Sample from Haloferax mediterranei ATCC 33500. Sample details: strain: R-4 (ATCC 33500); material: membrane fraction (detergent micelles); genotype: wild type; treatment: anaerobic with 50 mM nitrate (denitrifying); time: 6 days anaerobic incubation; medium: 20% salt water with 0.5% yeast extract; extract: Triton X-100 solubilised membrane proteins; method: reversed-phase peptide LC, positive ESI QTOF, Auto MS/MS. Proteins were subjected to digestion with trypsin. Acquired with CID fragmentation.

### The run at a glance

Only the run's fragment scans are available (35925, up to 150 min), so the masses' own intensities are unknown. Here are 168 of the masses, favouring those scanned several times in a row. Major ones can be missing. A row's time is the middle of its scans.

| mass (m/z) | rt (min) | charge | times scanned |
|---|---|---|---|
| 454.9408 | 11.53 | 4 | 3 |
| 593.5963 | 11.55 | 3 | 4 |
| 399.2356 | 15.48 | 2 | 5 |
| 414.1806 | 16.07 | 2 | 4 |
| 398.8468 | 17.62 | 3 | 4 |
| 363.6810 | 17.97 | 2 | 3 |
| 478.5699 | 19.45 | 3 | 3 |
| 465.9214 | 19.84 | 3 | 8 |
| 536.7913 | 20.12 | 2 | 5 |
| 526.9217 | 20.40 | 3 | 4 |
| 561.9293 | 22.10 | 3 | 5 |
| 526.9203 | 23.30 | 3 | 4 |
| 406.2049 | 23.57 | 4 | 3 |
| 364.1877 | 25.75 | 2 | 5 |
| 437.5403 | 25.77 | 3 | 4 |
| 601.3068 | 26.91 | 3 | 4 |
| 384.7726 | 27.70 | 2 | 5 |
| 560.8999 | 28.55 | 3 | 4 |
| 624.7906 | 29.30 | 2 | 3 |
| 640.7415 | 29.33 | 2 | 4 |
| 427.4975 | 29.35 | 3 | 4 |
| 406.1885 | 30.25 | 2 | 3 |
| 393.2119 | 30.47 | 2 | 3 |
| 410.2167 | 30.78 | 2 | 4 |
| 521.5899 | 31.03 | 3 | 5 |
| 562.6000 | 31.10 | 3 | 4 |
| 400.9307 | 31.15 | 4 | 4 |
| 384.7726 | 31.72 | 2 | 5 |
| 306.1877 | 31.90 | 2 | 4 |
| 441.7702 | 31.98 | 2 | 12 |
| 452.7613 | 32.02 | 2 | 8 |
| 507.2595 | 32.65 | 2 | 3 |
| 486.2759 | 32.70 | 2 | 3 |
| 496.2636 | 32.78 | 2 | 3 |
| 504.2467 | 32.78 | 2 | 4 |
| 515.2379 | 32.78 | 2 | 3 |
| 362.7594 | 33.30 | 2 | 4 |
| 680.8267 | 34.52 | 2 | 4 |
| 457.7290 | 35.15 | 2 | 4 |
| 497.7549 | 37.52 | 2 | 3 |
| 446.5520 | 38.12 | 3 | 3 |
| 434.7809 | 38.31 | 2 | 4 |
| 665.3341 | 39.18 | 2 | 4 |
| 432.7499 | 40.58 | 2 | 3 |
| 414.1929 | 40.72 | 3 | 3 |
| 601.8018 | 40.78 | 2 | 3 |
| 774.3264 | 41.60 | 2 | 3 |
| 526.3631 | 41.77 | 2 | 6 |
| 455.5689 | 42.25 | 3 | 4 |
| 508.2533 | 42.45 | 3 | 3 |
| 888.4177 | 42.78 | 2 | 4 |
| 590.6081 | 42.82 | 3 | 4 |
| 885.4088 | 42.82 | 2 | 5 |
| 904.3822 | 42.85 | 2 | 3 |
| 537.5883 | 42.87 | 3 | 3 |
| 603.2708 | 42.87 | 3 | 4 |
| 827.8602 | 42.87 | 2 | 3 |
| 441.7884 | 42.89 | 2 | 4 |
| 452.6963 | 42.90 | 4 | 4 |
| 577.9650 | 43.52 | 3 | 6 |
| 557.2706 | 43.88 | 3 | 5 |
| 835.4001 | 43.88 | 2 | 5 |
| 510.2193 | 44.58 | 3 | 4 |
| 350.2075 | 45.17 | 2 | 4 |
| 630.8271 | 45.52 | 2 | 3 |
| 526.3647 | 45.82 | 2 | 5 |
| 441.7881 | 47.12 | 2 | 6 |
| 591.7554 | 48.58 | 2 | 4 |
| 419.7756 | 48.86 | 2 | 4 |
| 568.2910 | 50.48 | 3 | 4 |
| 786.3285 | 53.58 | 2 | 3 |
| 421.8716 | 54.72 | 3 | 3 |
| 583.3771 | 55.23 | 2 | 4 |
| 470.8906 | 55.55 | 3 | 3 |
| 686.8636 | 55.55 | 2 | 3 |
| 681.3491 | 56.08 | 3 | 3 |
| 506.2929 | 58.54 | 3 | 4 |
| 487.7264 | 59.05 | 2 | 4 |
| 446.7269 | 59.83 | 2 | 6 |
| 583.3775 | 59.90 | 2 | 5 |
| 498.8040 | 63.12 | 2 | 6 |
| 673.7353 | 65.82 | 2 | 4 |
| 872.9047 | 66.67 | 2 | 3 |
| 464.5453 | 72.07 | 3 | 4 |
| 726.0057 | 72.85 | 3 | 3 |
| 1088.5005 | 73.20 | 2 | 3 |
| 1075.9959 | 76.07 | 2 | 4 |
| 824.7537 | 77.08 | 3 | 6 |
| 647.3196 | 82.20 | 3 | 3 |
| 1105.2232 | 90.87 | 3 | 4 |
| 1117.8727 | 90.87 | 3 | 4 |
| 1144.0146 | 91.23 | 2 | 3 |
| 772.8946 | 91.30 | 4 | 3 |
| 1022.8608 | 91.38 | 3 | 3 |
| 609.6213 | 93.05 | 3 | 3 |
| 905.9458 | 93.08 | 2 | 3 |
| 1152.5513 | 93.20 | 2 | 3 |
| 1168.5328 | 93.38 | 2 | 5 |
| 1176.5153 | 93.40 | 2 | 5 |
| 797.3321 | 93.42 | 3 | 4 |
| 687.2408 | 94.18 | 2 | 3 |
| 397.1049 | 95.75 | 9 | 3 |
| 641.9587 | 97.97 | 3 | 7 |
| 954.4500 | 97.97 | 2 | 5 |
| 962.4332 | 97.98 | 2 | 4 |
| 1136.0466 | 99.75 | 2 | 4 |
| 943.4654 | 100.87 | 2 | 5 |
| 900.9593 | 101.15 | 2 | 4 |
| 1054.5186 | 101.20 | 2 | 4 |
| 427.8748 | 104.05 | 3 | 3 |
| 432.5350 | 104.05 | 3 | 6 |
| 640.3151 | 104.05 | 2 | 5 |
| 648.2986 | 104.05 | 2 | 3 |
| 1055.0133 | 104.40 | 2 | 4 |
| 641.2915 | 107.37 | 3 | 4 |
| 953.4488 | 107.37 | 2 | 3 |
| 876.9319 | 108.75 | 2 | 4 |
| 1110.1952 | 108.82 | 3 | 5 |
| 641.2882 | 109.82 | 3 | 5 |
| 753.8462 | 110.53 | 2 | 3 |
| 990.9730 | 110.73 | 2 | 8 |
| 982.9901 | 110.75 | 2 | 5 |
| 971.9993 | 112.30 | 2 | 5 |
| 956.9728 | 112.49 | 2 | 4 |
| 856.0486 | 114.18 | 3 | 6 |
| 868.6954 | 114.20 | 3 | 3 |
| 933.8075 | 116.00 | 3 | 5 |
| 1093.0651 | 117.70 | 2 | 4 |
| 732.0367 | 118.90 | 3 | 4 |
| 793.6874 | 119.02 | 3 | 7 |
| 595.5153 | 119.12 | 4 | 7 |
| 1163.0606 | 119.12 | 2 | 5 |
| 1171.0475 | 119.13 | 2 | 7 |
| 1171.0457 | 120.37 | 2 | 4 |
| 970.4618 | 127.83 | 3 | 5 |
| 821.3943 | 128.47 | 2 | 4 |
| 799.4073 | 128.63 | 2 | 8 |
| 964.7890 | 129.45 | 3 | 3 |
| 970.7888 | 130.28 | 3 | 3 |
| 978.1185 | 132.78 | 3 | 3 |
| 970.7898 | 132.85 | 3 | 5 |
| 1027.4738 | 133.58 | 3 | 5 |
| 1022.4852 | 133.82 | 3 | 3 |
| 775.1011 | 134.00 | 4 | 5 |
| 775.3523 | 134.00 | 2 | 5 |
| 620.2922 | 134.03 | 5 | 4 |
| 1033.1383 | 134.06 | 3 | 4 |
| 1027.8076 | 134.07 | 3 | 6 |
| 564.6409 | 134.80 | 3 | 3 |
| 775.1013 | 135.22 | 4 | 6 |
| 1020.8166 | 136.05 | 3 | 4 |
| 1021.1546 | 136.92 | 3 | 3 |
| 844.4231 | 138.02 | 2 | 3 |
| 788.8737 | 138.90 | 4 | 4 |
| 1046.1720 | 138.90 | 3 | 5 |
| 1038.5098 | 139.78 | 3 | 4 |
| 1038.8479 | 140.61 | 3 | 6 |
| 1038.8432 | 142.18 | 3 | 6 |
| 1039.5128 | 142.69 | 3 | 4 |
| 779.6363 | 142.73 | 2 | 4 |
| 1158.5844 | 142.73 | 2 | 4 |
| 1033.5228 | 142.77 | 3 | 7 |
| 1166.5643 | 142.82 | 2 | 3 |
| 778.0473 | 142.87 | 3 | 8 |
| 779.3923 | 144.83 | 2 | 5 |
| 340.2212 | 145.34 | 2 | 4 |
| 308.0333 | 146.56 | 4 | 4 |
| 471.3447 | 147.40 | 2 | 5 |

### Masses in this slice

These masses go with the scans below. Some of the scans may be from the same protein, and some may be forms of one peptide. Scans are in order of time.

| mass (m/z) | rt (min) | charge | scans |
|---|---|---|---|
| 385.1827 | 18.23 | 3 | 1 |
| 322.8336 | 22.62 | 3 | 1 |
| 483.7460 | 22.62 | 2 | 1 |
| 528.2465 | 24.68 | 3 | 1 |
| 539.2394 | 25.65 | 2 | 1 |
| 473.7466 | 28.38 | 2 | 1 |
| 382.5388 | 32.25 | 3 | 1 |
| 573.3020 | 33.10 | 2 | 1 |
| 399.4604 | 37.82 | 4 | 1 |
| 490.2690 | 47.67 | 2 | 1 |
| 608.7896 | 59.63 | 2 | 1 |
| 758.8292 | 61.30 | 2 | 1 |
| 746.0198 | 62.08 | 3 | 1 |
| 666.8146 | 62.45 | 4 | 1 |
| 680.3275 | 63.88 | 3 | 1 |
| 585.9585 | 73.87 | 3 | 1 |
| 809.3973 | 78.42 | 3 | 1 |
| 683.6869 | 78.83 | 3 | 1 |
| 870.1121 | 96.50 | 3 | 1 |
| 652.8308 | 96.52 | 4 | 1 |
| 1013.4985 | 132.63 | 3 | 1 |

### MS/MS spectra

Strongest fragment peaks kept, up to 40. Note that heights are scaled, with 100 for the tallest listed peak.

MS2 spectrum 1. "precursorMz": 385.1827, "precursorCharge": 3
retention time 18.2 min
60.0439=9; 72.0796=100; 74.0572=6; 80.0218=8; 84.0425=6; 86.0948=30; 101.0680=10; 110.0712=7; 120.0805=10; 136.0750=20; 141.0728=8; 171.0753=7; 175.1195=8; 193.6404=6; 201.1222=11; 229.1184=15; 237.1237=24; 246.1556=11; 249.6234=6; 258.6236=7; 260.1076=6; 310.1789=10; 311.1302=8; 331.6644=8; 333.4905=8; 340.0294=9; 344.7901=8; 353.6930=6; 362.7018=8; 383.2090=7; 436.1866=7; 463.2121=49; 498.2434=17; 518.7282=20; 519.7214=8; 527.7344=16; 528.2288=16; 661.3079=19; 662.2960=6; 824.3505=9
Peak annotations: 175.1195 (y1), 246.1556 (y2), 383.2090 (y3), 498.2434 (y4), 249.6234 (y4(2+)), 661.3079 (y5), 463.2121 (y7(2+)), 527.7344 (y8(2+)), 229.1184 (b2), 518.7282 (y8-18(2+)), 201.1222 (a2), 72.0796 (imm(V)), 110.0712 (imm(H)), 136.0750 (imm(Y))
Best candidate: VETYYDHAR
Match confidence: 0.99

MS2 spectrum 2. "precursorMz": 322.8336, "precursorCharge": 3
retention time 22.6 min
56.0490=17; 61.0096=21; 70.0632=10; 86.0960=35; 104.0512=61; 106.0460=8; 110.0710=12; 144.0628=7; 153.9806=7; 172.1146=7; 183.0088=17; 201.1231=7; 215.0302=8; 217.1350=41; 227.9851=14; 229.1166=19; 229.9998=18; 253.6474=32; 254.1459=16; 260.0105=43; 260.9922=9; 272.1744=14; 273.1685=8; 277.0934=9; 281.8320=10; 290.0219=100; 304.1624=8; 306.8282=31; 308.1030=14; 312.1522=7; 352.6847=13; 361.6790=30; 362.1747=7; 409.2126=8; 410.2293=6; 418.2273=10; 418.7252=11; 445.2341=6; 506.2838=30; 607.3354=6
Peak annotations: 272.1744 (y2), 506.2838 (y4), 253.6474 (y4(2+)), 607.3354 (y5), 361.6790 (y6(2+)), 418.2273 (y7(2+)), 352.6847 (y6-18(2+)), 217.1350 (a2), 70.0632 (imm(P)), 86.0960 (imm(L/I)), 104.0512 (imm(M)), 110.0710 (imm(H)), 418.7252 (y7(2+) isotope)
Best candidate: MIDTPHPR
Match confidence: 0.99

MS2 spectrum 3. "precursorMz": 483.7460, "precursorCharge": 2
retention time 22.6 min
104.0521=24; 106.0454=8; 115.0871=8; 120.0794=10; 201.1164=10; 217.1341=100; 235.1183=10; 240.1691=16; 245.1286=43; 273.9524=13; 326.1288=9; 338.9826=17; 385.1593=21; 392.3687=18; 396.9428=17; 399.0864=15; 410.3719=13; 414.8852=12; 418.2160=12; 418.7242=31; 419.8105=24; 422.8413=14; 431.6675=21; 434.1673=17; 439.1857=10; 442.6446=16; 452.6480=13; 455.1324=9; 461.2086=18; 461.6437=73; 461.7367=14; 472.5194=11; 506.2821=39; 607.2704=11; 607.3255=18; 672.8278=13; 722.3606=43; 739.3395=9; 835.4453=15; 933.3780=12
Peak annotations: 506.2821 (y4), 607.3255 (y5), 722.3606 (y6), 835.4453 (y7), 245.1286 (b2), 461.2086 (b4), 217.1341 (a2), 104.0521 (imm(M))
Best candidate: MIDTPHPR
Match confidence: 0.98

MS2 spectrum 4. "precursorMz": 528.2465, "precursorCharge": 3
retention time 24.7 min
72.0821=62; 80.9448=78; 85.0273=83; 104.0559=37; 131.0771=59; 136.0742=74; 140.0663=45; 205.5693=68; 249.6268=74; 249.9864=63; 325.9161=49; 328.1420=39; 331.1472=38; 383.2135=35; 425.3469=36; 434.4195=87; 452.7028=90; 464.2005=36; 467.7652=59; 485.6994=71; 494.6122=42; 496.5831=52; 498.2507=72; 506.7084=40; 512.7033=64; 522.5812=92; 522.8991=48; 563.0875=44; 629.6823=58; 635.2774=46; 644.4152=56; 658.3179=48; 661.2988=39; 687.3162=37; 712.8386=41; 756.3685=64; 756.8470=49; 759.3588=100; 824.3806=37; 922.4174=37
Compared with scan 1, the neutral mass is about 429.19 Da heavier. The peaks in common include scan 1's y3, y4, y4(2+) and y5. Moved by the same mass: scan 1's b2 to 658.3179 (b6 here).
Peak annotations: 383.2135 (y3), 498.2507 (y4), 249.6268 (y4(2+)), 661.2988 (y5), 824.3806 (y6), 712.8386 (y11(2+)), 658.3179 (b6), 759.3588 (b7), 922.4174 (b8), 452.7028 (b8-18(2+)), 522.5812 (prec-17(3+)), 72.0821 (imm(V)), 136.0742 (imm(Y))
Best candidate: ASDRVETYYDHAR
Match confidence: 0.99

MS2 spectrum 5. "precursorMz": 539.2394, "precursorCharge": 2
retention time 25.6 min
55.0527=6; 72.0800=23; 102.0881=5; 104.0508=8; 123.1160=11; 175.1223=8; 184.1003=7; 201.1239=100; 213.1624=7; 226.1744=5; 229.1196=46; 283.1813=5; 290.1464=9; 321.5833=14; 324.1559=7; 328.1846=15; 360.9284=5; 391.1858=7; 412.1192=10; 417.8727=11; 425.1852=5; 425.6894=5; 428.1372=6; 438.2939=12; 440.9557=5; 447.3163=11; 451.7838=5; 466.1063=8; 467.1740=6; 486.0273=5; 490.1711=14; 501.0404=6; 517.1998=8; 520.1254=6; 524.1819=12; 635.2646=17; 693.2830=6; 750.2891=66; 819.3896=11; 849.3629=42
Peak annotations: 175.1223 (y1), 290.1464 (y2), 391.1858 (y3), 635.2646 (y5), 750.2891 (y6), 849.3629 (y7), 425.1852 (y7(2+)), 229.1196 (b2), 328.1846 (b3), 201.1239 (a2), 213.1624 (internal-LV), 72.0800 (imm(V)), 425.6894 (y7(2+) isotope)
Best candidate: DLVDDETDR
Match confidence: 0.99

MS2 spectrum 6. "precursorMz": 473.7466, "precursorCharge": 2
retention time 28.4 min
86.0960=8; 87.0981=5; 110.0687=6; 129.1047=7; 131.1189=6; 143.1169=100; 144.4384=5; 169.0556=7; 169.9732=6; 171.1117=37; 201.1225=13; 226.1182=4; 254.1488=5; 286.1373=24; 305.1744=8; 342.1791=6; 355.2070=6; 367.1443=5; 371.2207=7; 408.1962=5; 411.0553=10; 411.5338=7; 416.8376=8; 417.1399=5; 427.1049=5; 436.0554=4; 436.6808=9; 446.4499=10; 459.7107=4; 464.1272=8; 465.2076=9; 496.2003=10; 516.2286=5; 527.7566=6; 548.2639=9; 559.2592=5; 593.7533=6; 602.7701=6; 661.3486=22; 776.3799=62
Peak annotations: 548.2639 (y5), 661.3486 (y6), 776.3799 (y7), 171.1117 (b2), 286.1373 (b3), 201.1225 (y2-17), 143.1169 (a2), 86.0960 (imm(L/I))
Best candidate: GIDLQDSAK
Match confidence: 0.90

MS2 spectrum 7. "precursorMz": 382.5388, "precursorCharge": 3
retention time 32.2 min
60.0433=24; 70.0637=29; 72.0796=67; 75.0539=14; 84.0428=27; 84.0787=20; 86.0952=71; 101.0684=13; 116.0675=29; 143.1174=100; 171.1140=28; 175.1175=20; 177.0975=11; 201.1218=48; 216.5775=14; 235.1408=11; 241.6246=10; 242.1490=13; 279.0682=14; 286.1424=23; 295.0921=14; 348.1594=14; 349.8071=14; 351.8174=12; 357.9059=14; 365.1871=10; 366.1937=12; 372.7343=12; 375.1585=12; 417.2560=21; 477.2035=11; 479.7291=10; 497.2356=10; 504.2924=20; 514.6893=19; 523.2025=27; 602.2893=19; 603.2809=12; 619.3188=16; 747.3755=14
Compared with scan 6, the neutral mass is about 199.12 Da heavier. Recurring here: that scan's b2 and b3. Moved by the same mass: scan 6's y5 to 747.3755 (y6 here).
Peak annotations: 175.1175 (y1), 417.2560 (y3), 504.2924 (y4), 619.3188 (y5), 747.3755 (y6), 171.1140 (b2), 286.1424 (b3), 602.2893 (y5-17), 365.1871 (y6-18(2+)), 479.7291 (y8-17(2+)), 143.1174 (a2), 242.1490 (internal-LQ), 86.0952 (imm(L/I))
Best candidate: GIDLQDSAK(carb)R
Match confidence: 0.90

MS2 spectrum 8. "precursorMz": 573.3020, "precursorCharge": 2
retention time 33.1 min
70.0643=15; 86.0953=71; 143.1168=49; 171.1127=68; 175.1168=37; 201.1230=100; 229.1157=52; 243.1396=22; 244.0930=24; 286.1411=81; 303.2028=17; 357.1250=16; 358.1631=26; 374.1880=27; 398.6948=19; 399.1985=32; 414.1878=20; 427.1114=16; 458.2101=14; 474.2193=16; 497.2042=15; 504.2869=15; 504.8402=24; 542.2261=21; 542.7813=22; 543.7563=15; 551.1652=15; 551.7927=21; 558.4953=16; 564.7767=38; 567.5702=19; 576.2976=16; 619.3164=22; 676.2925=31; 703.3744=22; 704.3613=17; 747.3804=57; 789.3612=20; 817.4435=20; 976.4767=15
The same neutral mass as scan 7, at another charge. Shared peaks include that scan's b2, b3, y1, y4, y5 and y6.
Peak annotations: 175.1168 (y1), 504.2869 (y4), 619.3164 (y5), 747.3804 (y6), 374.1880 (y6(2+)), 171.1127 (b2), 286.1411 (b3), 143.1168 (a2), 564.7767 (prec-17(2+)), 86.0953 (imm(L/I))
Best candidate: GIDLQDSAK(carb)R
Match confidence: 0.90

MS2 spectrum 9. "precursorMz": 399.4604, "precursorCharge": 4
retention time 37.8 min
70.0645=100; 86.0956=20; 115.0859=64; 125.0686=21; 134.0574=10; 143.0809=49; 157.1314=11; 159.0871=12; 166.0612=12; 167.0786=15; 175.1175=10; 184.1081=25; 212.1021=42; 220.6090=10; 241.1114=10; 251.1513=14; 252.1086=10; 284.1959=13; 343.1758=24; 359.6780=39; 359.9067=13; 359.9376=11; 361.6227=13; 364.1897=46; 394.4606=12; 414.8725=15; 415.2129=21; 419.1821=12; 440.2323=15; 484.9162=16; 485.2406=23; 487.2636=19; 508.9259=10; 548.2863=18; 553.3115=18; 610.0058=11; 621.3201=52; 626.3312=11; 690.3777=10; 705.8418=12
Peak annotations: 175.1175 (y1), 440.2323 (y4), 553.3115 (y5), 690.3777 (y6), 487.2636 (y8(2+)), 621.3201 (y11(2+)), 484.9162 (y13(3+)), 143.0809 (b2), 125.0686 (b2-18), 115.0859 (a2), 184.1081 (internal-PN-28), 212.1021 (internal-PN), 251.1513 (internal-HL), 70.0645 (imm(P)), 86.0956 (imm(L/I))
Best candidate: AAPNPNGPWHLGHAR
Match confidence: 0.90

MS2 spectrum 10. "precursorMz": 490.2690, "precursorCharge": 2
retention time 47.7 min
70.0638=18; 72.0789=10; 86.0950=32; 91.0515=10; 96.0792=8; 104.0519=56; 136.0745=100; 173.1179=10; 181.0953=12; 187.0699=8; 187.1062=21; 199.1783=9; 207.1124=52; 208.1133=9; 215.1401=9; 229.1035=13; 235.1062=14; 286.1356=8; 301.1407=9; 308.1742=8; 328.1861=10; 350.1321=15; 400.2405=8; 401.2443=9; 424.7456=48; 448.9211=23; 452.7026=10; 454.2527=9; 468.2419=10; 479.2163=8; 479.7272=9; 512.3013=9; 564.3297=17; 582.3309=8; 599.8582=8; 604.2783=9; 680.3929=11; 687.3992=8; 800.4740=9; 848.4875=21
Peak annotations: 468.2419 (y4), 680.3929 (y6), 848.4875 (y8), 424.7456 (y8(2+)), 229.1035 (b2), 70.0638 (imm(P)), 72.0789 (imm(V)), 86.0950 (imm(L/I)), 104.0519 (imm(M)), 136.0745 (imm(Y))
Best candidate: MPAVIGTYK
Match confidence: 0.85

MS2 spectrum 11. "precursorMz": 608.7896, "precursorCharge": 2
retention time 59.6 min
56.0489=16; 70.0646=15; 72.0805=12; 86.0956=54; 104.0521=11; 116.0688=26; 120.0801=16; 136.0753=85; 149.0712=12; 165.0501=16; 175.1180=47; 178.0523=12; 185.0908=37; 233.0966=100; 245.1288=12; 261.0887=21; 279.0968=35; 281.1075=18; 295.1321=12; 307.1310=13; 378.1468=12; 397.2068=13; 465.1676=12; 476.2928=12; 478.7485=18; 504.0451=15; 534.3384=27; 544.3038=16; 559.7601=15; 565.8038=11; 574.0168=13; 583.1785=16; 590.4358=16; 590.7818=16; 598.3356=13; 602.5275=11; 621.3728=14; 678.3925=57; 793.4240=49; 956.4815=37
Peak annotations: 175.1180 (y1), 534.3384 (y4), 621.3728 (y5), 678.3925 (y6), 793.4240 (y7), 397.2068 (y7(2+)), 956.4815 (y8), 478.7485 (y8(2+)), 261.0887 (b2), 233.0966 (a2), 279.0968 (internal-YD), 72.0805 (imm(V)), 86.0956 (imm(L/I)), 104.0521 (imm(M)), 120.0801 (imm(F)), 136.0753 (imm(Y))
Best candidate: EMYDGSFIVR
Match confidence: 0.99

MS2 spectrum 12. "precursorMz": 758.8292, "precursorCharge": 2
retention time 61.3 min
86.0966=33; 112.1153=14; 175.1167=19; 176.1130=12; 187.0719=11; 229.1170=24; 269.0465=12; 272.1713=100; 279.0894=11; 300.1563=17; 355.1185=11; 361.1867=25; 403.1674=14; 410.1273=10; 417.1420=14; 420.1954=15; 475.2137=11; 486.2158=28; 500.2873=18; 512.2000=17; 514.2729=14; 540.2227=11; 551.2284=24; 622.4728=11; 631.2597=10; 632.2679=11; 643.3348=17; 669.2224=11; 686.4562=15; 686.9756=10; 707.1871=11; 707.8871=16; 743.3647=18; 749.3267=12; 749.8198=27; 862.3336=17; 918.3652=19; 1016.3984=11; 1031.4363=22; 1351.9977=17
Peak annotations: 175.1167 (y1), 272.1713 (y2), 918.3652 (y7), 1031.4363 (y8), 229.1170 (b2), 300.1563 (b3), 486.2158 (b5), 749.8198 (prec-18(2+)), 187.0719 (internal-DA), 86.0966 (imm(L/I))
Best candidate: IDAGELDDWDDPR
Match confidence: 0.99

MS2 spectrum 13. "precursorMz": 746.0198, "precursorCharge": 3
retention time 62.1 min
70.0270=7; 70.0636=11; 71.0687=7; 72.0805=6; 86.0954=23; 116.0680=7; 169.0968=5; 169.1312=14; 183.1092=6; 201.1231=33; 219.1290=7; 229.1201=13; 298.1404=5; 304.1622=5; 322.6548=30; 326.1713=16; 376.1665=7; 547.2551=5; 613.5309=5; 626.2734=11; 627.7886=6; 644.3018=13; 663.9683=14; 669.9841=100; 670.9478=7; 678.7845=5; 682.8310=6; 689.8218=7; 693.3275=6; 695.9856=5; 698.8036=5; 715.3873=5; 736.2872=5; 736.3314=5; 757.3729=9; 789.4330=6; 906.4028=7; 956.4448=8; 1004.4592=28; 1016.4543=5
Peak annotations: 547.2551 (y5), 644.3018 (y6), 322.6548 (y6(2+)), 757.3729 (y7), 1016.4543 (y10), 906.4028 (y17(2+)), 1004.4592 (y19(2+)), 669.9841 (y19(3+)), 229.1201 (b2), 326.1713 (b3), 682.8310 (b13(2+)), 689.8218 (y13-17(2+)), 201.1231 (a2), 169.0968 (internal-PA), 298.1404 (internal-PAE), 70.0636 (imm(P)), 72.0805 (imm(V)), 86.0954 (imm(L/I))
Best candidate: DIPVDDSVHLESGDIPAEGDR
Match confidence: 0.90

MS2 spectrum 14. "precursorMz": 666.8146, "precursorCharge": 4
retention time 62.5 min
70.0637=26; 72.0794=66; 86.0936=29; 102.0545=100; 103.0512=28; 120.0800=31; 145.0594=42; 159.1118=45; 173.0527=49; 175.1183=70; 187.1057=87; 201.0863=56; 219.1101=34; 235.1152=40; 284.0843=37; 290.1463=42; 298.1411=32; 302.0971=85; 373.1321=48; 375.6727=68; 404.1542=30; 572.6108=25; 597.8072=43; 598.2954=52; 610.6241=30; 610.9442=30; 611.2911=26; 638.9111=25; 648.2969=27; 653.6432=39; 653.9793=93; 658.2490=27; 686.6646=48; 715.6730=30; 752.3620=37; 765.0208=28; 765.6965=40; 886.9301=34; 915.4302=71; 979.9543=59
Peak annotations: 175.1183 (y1), 290.1463 (y2), 375.6727 (y6(2+)), 597.8072 (y10(2+)), 752.3620 (y13(2+)), 572.6108 (y15(3+)), 886.9301 (y16(2+)), 915.4302 (y17(2+)), 610.6241 (y17(3+)), 979.9543 (y18(2+)), 653.6432 (y18(3+)), 686.6646 (y19(3+)), 715.6730 (y20(3+)), 173.0527 (b2), 302.0971 (b3), 373.1321 (b4), 284.0843 (b3-18), 145.0594 (a2), 201.0863 (internal-EA), 70.0637 (imm(P)), 72.0794 (imm(V)), 86.0936 (imm(L/I)), 102.0545 (imm(E)), 120.0800 (imm(F))
Best candidate: DGEAFSVEGGPDTAHPPLHPSFEDR
Match confidence: 0.90

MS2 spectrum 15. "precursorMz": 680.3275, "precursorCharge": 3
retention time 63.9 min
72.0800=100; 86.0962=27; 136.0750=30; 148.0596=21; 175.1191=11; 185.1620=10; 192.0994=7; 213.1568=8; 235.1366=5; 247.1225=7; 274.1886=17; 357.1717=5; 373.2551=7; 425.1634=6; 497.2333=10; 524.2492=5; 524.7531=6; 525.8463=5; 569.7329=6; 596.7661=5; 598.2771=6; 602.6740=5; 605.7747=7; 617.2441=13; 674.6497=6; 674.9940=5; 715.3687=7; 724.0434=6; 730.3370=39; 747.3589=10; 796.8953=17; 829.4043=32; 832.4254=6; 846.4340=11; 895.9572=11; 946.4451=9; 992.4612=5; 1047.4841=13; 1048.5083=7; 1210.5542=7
Peak annotations: 175.1191 (y1), 274.1886 (y2), 373.2551 (y3), 946.4451 (y8), 1047.4841 (y9), 524.2492 (y9(2+)), 1210.5542 (y10), 605.7747 (y10(2+)), 617.2441 (b5), 730.3370 (b6), 829.4043 (b7), 992.4612 (b8), 596.7661 (y10-18(2+)), 674.6497 (prec-17(3+)), 213.1568 (internal-LV), 72.0800 (imm(V)), 86.0962 (imm(L/I)), 136.0750 (imm(Y)), 524.7531 (y9(2+) isotope)
Best candidate: REDDTLVYTDDDLDVVR
Match confidence: 0.99

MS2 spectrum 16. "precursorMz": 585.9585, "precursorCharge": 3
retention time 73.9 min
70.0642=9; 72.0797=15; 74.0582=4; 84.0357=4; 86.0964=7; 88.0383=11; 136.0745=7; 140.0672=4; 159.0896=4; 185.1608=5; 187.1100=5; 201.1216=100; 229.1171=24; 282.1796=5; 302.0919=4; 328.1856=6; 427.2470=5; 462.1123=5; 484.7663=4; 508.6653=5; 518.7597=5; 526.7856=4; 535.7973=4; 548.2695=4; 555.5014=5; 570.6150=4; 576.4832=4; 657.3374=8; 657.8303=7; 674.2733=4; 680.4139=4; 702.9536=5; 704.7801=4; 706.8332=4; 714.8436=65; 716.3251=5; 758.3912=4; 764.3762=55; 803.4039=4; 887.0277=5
Against scan 5, this peptide measures about 678.39 Da heavier. The peaks in common include that scan's b2 and b3. Shifted by that mass, divided by the ion's charge: that scan's y7(2+) to 764.3762 (y12(2+) here).
Peak annotations: 484.7663 (y7(2+)), 657.3374 (y10(2+)), 714.8436 (y11(2+)), 764.3762 (y12(2+)), 229.1171 (b2), 328.1856 (b3), 526.7856 (y8-17(2+)), 88.0383 (a1), 201.1216 (a2), 72.0797 (imm(V)), 86.0964 (imm(L/I)), 136.0745 (imm(Y))
Best candidate: DLVDDETDRYFLVR
Match confidence: 0.75

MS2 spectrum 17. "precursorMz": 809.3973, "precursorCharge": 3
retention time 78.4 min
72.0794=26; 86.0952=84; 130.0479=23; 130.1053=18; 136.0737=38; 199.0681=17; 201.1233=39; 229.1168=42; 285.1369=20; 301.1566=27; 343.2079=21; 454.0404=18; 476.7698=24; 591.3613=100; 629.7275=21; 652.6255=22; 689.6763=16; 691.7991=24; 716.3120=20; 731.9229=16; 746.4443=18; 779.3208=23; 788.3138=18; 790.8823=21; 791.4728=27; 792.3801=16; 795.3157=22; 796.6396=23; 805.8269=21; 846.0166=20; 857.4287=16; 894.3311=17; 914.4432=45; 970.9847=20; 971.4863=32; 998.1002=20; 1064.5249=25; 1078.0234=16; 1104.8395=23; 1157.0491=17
Peak annotations: 591.3613 (y10(2+)), 914.4432 (y15(2+)), 970.9847 (y16(2+)), 1157.0491 (y20(2+)), 229.1168 (b2), 201.1233 (a2), 86.0952 (imm(L/I)), 971.4863 (y16(2+) isotope)
Best candidate: IDAGELDDWDDPRAPTIK(carb)SLR
Match confidence: 0.35

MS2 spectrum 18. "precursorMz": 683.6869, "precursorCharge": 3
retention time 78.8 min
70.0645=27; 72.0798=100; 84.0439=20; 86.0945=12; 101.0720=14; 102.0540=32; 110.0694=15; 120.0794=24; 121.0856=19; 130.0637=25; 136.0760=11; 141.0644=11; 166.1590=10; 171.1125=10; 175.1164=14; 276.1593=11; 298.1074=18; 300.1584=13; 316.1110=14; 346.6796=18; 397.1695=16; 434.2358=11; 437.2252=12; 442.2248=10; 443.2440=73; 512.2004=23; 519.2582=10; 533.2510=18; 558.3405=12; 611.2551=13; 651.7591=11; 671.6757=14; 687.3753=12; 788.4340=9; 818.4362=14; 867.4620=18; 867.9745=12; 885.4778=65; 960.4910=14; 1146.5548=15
Peak annotations: 175.1164 (y1), 558.3405 (y5), 687.3753 (y6), 788.4340 (y7), 885.4778 (y8), 443.2440 (y8(2+)), 867.4620 (y15(2+)), 960.4910 (y17(2+)), 316.1110 (b3), 533.2510 (b9(2+)), 434.2358 (y8-18(2+)), 298.1074 (b3-18), 397.1695 (b4-18), 512.2004 (b5-18), 611.2551 (b6-18), 1146.5548 (b10-18), 102.0540 (a1), 437.2252 (internal-IHW), 70.0645 (imm(P)), 72.0798 (imm(V)), 84.0439 (imm(E-18)), 86.0945 (imm(L/I)), 101.0720 (imm(Q)), 110.0694 (imm(H))
Best candidate: EGEVDVIHWVPTEGVQVR
Match confidence: 0.90

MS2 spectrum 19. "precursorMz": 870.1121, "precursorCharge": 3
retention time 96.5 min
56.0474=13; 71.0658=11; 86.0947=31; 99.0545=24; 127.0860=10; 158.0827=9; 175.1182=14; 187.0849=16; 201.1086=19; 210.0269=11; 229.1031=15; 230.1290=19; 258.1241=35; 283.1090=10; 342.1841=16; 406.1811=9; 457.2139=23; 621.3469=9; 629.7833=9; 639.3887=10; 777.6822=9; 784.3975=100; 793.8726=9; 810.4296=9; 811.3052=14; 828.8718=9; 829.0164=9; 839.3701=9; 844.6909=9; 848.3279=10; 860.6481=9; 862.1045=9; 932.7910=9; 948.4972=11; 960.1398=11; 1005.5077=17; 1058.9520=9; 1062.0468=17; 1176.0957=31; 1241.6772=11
Peak annotations: 175.1182 (y1), 639.3887 (y5), 810.4296 (y15(2+)), 1005.5077 (y18(2+)), 1062.0468 (y19(2+)), 1176.0957 (y21(2+)), 784.3975 (y21(3+)), 258.1241 (b2), 230.1290 (a2), 342.1841 (internal-PML), 457.2139 (internal-PMLD), 86.0947 (imm(L/I))
Best candidate: AWPMLDFQSGVDDHLTGVTHIIR
Match confidence: 0.90

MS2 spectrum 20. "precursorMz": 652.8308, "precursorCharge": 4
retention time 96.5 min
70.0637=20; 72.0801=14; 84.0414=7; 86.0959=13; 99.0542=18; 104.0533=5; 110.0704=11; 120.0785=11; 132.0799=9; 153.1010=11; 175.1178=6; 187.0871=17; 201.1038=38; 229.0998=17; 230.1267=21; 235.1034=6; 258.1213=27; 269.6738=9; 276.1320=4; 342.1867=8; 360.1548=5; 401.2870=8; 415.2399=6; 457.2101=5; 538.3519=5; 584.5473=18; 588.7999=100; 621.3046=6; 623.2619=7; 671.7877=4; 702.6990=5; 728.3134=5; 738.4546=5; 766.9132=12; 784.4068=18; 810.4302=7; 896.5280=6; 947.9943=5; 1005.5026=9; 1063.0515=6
Same neutral mass as scan 19, at another charge and at about the same time. Shared peaks include that scan's b2, y1, y15(2+), y18(2+) and y21(3+).
Peak annotations: 175.1178 (y1), 401.2870 (y3), 538.3519 (y4), 269.6738 (y4(2+)), 738.4546 (y6), 896.5280 (y8), 766.9132 (y14(2+)), 810.4302 (y15(2+)), 947.9943 (y17(2+)), 1005.5026 (y18(2+)), 784.4068 (y21(3+)), 258.1213 (b2), 230.1267 (a2), 201.1038 (internal-PM-28), 229.0998 (internal-PM), 276.1320 (internal-FQ), 342.1867 (internal-PML), 457.2101 (internal-PMLD), 70.0637 (imm(P)), 72.0801 (imm(V)), 86.0959 (imm(L/I)), 104.0533 (imm(M)), 110.0704 (imm(H)), 120.0785 (imm(F))
Best candidate: AWPMLDFQSGVDDHLTGVTHIIR
Match confidence: 0.90

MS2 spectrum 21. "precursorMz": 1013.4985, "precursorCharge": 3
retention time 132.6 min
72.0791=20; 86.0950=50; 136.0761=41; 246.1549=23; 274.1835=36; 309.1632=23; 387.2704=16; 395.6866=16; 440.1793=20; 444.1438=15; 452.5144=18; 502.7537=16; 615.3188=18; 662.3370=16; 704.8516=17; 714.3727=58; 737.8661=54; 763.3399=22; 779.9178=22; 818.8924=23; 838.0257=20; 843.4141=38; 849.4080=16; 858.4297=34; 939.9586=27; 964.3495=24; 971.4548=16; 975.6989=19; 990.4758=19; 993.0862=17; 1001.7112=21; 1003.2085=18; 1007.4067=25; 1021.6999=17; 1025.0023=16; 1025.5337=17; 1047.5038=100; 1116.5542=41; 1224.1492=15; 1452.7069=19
Peak annotations: 387.2704 (y3), 309.1632 (y5(2+)), 714.3727 (y6), 843.4141 (y7), 990.4758 (y8), 1047.5038 (y9), 662.3370 (y11(2+)), 1452.7069 (y12), 1116.5542 (b10), 615.3188 (b11(2+)), 858.4297 (b15(2+)), 939.9586 (b16(2+)), 1025.0023 (b18(2+)), 849.4080 (b15-18(2+)), 72.0791 (imm(V)), 86.0950 (imm(L/I)), 136.0761 (imm(Y))
Best candidate: RPDLTAYDAILEDIEYLGFEPDDVIR
Match confidence: 0.90

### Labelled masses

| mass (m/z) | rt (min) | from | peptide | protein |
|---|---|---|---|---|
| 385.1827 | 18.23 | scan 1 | VETYYDHAR | gltX |
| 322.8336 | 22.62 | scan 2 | MIDTPHPR | gltX |
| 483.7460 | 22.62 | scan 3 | MIDTPHPR | gltX |
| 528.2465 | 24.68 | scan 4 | ASDRVETYYDHAR | gltX |
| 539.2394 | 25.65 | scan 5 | DLVDDETDR | gltX |
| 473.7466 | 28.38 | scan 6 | GIDLQDSAK | gltX |
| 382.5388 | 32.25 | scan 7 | GIDLQDSAK(carb)R | gltX |
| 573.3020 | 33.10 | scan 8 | GIDLQDSAK(carb)R | gltX |
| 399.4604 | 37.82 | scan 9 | AAPNPNGPWHLGHAR | gltX |
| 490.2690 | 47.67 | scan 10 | MPAVIGTYK | gltX |
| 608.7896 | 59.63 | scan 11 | EMYDGSFIVR | gltX |
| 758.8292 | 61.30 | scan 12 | IDAGELDDWDDPR | gltX |
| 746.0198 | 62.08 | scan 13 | DIPVDDSVHLESGDIPAEGDR | gltX |
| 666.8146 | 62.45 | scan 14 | DGEAFSVEGGPDTAHPPLHPSFEDR | gltX |
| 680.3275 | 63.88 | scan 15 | REDDTLVYTDDDLDVVR | gltX |
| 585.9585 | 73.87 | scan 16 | DLVDDETDRYFLVR (uncertain) | gltX, if the peptide is right |
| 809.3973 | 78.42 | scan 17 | IDAGELDDWDDPRAPTIK(carb)SLR (only a guess) | gltX, if the peptide is right |
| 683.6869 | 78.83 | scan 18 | EGEVDVIHWVPTEGVQVR | gltX |
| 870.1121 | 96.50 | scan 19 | AWPMLDFQSGVDDHLTGVTHIIR | gltX |
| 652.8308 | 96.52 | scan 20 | AWPMLDFQSGVDDHLTGVTHIIR | gltX |
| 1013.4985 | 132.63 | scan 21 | RPDLTAYDAILEDIEYLGFEPDDVIR | gltX |

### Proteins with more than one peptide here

- Scans 1, 2, 3, 4, 5, 6, 7, 8, 9, 10, 11, 12, 13, 14, 15, 18, 19, 20 and 21: 16 peptides of Glutamate--tRNA ligase (gltX, I3R853). These scans cover residues 112-145, 155-193, 271-278, 286-318, 357-369, 413-421, 427-451, 455-475 and 486-520 of its 570 residues. Scans 16 and 17 may belong here too.